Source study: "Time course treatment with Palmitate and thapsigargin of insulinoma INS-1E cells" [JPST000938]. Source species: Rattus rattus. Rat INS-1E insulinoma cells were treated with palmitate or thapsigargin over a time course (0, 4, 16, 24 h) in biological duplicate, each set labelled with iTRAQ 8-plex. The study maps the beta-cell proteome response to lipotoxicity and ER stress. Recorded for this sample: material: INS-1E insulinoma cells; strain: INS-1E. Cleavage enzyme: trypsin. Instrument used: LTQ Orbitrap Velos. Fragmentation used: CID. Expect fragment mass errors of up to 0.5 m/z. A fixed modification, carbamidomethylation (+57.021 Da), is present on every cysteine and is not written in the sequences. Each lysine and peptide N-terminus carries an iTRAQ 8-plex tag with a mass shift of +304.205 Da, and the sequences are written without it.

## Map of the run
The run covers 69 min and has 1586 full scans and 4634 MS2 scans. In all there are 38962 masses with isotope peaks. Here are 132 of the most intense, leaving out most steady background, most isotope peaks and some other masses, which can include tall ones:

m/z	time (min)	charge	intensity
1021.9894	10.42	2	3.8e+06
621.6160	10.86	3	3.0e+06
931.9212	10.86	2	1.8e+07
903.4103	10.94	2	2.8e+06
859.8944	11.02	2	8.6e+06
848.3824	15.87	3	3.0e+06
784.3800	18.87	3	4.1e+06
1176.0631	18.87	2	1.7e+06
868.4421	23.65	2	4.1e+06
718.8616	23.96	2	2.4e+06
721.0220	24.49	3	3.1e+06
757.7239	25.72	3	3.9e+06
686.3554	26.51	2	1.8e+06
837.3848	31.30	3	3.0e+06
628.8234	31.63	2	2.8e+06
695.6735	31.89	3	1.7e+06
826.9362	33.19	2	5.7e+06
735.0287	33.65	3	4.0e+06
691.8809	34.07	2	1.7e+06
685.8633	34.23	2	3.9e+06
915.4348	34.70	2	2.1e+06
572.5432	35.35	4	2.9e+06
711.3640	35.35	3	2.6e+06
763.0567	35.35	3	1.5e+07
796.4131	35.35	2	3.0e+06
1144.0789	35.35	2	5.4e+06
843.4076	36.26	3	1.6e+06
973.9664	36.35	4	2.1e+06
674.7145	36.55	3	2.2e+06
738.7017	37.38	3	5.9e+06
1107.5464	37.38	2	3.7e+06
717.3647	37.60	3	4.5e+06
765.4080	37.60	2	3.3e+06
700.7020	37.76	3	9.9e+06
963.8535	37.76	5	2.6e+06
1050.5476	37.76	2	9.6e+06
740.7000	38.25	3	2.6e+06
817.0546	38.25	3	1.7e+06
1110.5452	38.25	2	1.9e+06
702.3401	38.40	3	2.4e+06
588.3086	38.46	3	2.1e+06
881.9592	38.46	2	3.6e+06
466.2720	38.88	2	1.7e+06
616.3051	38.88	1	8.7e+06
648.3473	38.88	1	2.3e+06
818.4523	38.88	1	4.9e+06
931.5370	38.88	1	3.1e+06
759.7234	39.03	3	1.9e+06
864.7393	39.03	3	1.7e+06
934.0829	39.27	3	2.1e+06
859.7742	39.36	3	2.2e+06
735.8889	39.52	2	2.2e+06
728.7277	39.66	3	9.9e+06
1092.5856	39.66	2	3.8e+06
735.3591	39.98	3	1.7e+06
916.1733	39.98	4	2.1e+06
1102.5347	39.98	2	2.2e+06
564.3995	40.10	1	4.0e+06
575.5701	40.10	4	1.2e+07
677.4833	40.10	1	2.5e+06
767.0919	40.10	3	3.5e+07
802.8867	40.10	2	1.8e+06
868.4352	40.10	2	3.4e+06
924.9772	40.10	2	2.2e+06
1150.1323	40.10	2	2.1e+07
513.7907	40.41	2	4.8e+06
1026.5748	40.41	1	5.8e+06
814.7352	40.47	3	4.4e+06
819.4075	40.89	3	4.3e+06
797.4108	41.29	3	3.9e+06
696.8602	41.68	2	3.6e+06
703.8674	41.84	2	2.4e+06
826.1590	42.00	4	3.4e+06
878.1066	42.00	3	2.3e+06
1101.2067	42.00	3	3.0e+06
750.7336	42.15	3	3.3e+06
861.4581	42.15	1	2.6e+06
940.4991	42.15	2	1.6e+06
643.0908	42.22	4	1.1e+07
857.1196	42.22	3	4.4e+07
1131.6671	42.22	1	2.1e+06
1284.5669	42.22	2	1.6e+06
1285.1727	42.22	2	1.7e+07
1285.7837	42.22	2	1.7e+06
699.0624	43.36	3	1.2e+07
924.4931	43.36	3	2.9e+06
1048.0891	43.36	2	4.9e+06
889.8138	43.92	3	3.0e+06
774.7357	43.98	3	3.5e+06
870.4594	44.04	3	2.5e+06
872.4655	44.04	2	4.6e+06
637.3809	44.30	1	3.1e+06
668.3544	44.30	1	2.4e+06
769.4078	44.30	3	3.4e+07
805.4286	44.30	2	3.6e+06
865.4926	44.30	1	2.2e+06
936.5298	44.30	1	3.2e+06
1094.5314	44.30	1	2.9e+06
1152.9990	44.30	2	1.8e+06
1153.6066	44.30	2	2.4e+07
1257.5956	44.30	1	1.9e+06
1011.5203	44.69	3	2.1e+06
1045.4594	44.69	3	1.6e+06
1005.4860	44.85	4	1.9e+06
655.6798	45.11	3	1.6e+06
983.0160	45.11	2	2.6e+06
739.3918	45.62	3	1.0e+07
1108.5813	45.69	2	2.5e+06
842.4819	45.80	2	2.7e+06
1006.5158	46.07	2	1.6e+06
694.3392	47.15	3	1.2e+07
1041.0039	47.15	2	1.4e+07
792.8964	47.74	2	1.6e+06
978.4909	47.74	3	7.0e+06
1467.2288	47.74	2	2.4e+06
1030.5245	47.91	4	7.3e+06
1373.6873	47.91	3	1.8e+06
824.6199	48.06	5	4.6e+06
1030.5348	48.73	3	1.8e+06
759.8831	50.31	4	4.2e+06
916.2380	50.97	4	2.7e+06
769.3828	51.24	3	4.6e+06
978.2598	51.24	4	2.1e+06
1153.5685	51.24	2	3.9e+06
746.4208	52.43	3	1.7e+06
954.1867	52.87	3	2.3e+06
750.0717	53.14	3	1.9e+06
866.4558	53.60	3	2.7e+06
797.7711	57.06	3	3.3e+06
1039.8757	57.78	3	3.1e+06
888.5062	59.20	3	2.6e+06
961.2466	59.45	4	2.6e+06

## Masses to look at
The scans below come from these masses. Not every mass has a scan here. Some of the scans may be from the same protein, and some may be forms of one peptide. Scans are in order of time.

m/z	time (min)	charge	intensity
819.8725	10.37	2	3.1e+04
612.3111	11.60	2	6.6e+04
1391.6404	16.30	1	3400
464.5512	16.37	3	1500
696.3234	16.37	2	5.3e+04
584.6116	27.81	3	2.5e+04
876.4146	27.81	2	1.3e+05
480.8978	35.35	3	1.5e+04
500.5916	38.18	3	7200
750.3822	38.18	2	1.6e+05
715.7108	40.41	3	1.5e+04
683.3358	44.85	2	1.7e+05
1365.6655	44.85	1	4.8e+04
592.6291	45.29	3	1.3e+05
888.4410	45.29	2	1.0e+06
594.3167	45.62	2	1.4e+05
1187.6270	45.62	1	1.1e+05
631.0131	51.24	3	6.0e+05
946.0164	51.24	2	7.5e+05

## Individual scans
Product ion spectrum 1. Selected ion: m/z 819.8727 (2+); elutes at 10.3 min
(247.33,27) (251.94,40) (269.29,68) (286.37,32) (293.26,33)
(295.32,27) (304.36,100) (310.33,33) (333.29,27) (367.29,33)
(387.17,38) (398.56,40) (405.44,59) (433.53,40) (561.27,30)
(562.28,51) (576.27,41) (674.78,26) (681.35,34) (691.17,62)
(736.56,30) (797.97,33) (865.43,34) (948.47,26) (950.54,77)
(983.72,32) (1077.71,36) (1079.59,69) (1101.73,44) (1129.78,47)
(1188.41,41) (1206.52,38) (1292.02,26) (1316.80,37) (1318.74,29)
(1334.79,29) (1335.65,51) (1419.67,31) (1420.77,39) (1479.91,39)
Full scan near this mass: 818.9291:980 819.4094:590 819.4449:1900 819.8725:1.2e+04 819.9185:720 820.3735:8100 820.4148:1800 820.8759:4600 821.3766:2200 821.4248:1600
Leading candidate: QQEEEEEEER 99%
Ions assigned:
304.36: y2
405.44: a1
433.53: b1 or y3
561.27: b2
562.28: y4
691.17: y5
948.47: b5
1077.71: b6
1206.52: y9
1318.74: b8-NH3
1335.65: b8

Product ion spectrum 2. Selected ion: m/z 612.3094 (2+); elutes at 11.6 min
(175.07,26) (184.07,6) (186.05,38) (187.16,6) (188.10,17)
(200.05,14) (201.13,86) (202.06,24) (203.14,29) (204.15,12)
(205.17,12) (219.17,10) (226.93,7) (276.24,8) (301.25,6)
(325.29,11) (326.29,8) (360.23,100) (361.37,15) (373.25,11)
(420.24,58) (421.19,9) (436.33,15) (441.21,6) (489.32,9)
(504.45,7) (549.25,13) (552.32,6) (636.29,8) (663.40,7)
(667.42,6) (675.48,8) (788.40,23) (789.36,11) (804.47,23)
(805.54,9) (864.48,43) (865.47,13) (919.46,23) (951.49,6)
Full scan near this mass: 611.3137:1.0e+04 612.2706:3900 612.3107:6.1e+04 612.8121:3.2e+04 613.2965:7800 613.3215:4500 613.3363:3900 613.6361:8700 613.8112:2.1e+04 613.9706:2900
Leading candidate: DESLDGQR 95%
Ions assigned:
175.07: y1
360.23: y3
361.37: y3 iso1
420.24: b1
421.19: b1 iso1
549.25: b2
636.29: b3
675.48: y6
804.47: y7
805.54: y7 iso1
864.48: b5
865.47: b5 iso1

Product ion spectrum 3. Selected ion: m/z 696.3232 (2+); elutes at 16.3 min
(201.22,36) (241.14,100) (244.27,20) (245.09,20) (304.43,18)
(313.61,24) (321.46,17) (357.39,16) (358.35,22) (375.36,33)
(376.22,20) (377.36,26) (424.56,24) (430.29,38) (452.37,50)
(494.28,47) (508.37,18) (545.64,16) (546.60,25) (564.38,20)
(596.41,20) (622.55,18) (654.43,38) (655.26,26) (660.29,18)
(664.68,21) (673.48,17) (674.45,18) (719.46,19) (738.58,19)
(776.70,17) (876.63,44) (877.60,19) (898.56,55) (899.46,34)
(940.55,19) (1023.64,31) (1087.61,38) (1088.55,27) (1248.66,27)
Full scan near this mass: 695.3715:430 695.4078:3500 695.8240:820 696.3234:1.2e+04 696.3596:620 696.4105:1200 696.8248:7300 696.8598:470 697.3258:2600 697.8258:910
Leading candidate: FSDEDATRM[Oxidation] 85% / anything else 15%
Ions assigned:
424.56: a1
452.37: b1
494.28: y4
654.43: b3
738.58: y6
898.56: b5
899.46: b5 iso1
940.55: y8

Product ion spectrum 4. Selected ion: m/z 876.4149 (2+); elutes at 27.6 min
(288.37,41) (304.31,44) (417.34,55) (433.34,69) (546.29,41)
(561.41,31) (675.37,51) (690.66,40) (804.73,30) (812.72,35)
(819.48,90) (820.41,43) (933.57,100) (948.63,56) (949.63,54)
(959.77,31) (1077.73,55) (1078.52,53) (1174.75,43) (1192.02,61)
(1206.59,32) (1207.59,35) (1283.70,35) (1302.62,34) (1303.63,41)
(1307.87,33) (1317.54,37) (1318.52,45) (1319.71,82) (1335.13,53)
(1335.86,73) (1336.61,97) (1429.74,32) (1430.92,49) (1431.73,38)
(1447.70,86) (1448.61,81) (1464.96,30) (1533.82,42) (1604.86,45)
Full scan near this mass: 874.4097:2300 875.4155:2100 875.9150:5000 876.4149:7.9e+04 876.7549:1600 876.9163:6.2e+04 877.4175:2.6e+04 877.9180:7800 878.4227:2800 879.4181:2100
Relative to scan 1, the neutral mass is about 113.08 Da heavier. Shared peaks include that scan's b2, b5, b6 and b8. Shifted by that mass: that scan's y2 to 417.34 (y3 here), y4 to 675.37 (y5 here), y5 to 804.73 (y6 here), y9 to 1319.71 (y10 here).
Leading candidate: QQEEEEEEERL 99%
Ions assigned:
288.37: y2
417.34: y3
433.34: b1
546.29: y4
561.41: b2
675.37: y5
690.66: b3
804.73: y6
819.48: b4
820.41: b4 iso1
933.57: y7
948.63: b5
1077.73: b6
1206.59: b7
1319.71: y10
1335.86: b8

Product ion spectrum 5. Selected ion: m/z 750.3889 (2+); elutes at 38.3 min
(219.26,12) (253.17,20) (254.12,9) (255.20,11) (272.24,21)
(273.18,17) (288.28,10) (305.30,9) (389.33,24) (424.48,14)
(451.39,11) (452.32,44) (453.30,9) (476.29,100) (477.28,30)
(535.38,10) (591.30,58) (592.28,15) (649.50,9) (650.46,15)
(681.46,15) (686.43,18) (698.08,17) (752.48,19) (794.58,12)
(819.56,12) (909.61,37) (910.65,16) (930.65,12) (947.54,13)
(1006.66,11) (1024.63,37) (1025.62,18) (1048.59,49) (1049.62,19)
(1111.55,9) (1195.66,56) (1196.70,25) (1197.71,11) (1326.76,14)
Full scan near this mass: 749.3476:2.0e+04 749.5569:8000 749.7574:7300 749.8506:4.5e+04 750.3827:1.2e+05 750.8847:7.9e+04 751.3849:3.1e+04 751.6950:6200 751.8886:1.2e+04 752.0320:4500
Leading candidate: FTQLDDSVDR 99%
Ions assigned:
272.24: y2-H2O
389.33: y3
424.48: a1
452.32: b1
453.30: b1 iso1
476.29: y4
477.28: y4 iso1
535.38: b2-H2O
591.30: y5
592.28: y5 iso1
681.46: b3
794.58: b4
819.56: y7
909.61: b5
910.65: b5 iso1
947.54: y8
1006.66: b6-H2O
1024.63: b6
1025.62: b6 iso1
1048.59: y9
1049.62: y9 iso1
1111.55: b7

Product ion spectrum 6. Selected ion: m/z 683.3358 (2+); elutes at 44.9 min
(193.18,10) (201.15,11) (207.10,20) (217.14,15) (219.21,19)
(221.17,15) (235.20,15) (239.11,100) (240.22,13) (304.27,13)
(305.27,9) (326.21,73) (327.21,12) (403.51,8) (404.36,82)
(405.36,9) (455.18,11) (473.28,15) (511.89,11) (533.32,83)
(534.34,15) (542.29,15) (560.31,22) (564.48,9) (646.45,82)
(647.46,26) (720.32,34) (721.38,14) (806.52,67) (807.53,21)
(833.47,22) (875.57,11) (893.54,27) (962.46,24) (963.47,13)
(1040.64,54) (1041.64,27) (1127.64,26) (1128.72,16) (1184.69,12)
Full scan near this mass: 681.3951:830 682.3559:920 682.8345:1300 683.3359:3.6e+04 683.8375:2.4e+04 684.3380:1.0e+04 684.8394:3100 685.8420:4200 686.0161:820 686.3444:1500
Leading candidate: VELCSFSGY 99%
Ions assigned:
221.17: y2-H2O
239.11: y2
326.21: y3
404.36: b1
405.36: b1 iso1
455.18: y4-H2O
473.28: y4
533.32: b2
534.34: b2 iso1
542.29: y5-H2O
560.31: y5
646.45: b3
647.46: b3 iso1
720.32: y6
721.38: y6 iso1
806.52: b4
807.53: b4 iso1
833.47: y7
875.57: b5-H2O
893.54: b5
962.46: y8
963.47: y8 iso1
1040.64: b6
1041.64: b6 iso1
1127.64: b7
1128.72: b7 iso1
1184.69: b8

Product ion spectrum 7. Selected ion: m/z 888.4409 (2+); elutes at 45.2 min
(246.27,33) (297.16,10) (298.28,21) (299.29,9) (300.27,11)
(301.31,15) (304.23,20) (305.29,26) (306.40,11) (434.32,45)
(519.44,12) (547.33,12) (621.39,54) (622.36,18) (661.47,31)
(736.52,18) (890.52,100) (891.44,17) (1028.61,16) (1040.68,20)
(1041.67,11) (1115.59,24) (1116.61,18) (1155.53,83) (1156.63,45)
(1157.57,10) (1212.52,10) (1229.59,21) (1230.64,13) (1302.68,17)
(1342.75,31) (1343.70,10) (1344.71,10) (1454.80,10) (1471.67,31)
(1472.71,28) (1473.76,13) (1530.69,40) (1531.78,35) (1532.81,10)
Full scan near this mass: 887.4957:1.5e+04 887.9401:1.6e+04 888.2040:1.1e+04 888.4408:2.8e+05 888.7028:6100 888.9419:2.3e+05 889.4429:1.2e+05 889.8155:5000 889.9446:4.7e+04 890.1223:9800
Leading candidate: ELNSYEDFLDAR 99%
Ions assigned:
246.27: y2
434.32: b1
519.44: a2
547.33: b2
621.39: y5
622.36: y5 iso1
661.47: b3
736.52: y6
1028.61: y8
1040.68: b6
1041.67: b6 iso1
1115.59: y9
1116.61: y9 iso1
1155.53: b7
1156.63: b7 iso1
1212.52: y10-NH3
1229.59: y10
1230.64: y10 iso1
1302.68: b8
1342.75: y11
1343.70: y11 iso1
1530.69: b10
1531.78: b10 iso1

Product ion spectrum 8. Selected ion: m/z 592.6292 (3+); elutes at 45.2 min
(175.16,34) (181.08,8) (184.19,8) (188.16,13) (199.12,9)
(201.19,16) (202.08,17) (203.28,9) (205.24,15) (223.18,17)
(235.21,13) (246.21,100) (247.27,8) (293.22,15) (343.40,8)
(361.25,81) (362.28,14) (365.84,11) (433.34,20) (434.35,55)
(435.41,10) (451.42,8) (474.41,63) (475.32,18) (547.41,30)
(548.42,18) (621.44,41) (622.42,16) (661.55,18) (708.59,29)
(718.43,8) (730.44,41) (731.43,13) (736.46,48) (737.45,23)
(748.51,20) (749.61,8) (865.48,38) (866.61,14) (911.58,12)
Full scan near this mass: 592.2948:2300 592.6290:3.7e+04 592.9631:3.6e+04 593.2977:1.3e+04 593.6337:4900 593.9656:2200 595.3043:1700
Same neutral mass as scan 7, at another charge and at about the same time. Shared peaks include that scan's b1, b2, b3, y2, y5 and y6.
Leading candidate: ELNSYEDFLDAR 99%
Ions assigned:
175.16: y1
246.21: y2
343.40: y3-H2O
361.25: y3
362.28: y3 iso1
433.34: y7++
434.35: b1
435.41: b1 iso1
474.41: y4
475.32: y4 iso1
547.41: b2
621.44: y5
622.42: y5 iso1
661.55: b3
708.59: b9++
718.43: y6-H2O
730.44: b4-H2O
736.46: y6
737.45: y6 iso1
748.51: b4
749.61: b4 iso1
865.48: y7
866.61: y7 iso1
911.58: b5

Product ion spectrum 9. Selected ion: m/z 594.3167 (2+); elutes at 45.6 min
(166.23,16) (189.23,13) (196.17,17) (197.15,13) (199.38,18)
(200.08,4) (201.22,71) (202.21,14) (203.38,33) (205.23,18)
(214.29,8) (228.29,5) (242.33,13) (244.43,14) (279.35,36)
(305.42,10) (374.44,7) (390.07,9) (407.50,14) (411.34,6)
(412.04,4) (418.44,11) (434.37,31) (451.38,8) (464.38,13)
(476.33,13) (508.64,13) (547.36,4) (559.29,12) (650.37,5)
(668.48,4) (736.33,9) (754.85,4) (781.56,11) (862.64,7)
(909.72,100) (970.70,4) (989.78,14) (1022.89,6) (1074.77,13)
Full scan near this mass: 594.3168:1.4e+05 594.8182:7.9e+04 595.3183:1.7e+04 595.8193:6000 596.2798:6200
Leading candidate: ESM[Oxidation]IQLF 98%
Ions assigned:
166.23: y1
279.35: y2
407.50: y3
434.37: b1
668.48: b3
781.56: b4
909.72: b5
1022.89: b6

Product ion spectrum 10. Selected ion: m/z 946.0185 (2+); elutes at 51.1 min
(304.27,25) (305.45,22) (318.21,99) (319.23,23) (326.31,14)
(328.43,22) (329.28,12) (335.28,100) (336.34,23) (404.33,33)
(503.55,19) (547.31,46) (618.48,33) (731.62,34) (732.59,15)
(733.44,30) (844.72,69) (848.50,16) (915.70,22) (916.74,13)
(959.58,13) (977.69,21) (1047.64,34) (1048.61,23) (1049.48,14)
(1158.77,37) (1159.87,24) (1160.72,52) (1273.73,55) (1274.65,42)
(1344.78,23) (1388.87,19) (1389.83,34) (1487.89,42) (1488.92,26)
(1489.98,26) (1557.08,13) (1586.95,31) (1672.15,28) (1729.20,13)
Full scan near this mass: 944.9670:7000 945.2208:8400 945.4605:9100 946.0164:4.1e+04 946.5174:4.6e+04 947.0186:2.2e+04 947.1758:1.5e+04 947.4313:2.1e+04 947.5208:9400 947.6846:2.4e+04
Leading candidate: VVDLLAQDADIVCR 99%
Ions assigned:
318.21: y2-NH3
335.28: y2
404.33: b1
503.55: b2
547.31: y4
618.48: b3
731.62: b4
732.59: b4 iso1
733.44: y6
844.72: b5
848.50: y7
915.70: b6
916.74: b6 iso1
959.58: y8-NH3
1047.64: y9
1048.61: y9 iso1
1158.77: b8
1159.87: b8 iso1
1160.72: y10
1273.73: y11
1274.65: y11 iso1
1344.78: b10
1388.87: y12
1487.89: y13
1488.92: y13 iso1
1557.08: b12

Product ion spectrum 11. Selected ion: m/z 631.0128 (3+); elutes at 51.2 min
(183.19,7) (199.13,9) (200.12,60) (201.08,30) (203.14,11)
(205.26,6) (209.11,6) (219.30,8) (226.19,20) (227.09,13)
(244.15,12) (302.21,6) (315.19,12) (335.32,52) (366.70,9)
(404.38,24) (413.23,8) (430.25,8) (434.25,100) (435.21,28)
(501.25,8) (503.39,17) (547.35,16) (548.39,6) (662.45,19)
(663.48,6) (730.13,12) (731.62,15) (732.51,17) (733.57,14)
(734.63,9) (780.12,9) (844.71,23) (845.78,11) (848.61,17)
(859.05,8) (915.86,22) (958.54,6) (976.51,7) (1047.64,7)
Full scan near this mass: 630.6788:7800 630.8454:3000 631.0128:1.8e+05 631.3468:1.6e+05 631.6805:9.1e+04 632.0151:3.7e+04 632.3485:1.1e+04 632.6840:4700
Same neutral mass as scan 10, at another charge and at about the same time. Shared peaks include scan 10's b2, b4, b5, b6, y2, y4, y7 and y9.
Leading candidate: VVDLLAQDADIVCR 99%
Ions assigned:
335.32: y2
404.38: b1
434.25: y3
435.21: y3 iso1
503.39: b2
547.35: y4
548.39: y4 iso1
662.45: y5
663.48: y5 iso1
731.62: b4
844.71: b5
845.78: b5 iso1
848.61: y7
859.05: b13++
915.86: b6
958.54: y8-H2O
976.51: y8
1047.64: y9

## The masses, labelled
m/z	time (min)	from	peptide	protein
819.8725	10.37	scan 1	QQEEEEEEER	Chga
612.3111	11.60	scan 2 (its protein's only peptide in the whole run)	DESLDGQR	Trip4 (rests on one peptide)
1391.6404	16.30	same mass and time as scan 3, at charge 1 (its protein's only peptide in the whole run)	FSDEDATRM[Oxidation]	Dcamkl1 (rests on one peptide)
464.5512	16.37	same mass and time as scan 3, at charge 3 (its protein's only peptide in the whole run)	FSDEDATRM[Oxidation]	Dcamkl1 (rests on one peptide)
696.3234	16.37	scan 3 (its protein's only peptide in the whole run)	FSDEDATRM[Oxidation]	Dcamkl1 (rests on one peptide)
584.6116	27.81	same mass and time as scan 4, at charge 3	QQEEEEEEERL	Chga
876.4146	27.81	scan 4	QQEEEEEEERL	Chga
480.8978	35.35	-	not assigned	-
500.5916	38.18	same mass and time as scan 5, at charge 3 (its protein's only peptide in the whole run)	FTQLDDSVDR	Nosip (rests on one peptide)
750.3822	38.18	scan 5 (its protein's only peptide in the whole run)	FTQLDDSVDR	Nosip (rests on one peptide)
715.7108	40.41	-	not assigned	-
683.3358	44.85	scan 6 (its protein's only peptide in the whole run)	VELCSFSGY	Rpl24 (rests on one peptide)
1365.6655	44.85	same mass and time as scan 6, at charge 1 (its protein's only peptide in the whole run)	VELCSFSGY	Rpl24 (rests on one peptide)
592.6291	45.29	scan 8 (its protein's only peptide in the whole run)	ELNSYEDFLDAR	Lnpep (rests on one peptide)
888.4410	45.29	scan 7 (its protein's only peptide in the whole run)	ELNSYEDFLDAR	Lnpep (rests on one peptide)
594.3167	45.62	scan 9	ESM[Oxidation]IQLF	Adss2
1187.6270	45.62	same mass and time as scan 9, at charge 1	ESM[Oxidation]IQLF	Adss2
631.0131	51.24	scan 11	VVDLLAQDADIVCR	Adss2
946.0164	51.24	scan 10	VVDLLAQDADIVCR	Adss2

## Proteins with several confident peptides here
- Scans 1 and 4: 2 peptides of Chromogranin-A (Chga, P10354, Rattus norvegicus). These scans cover residues 342-352 of its 466 residues.
- Scans 9, 10 and 11: 2 peptides of Adenylosuccinate synthetase isozyme 2 (Adss2, A6JGD7, Rattus norvegicus). These scans cover residues 46-59 and 450-456 of its 456 residues.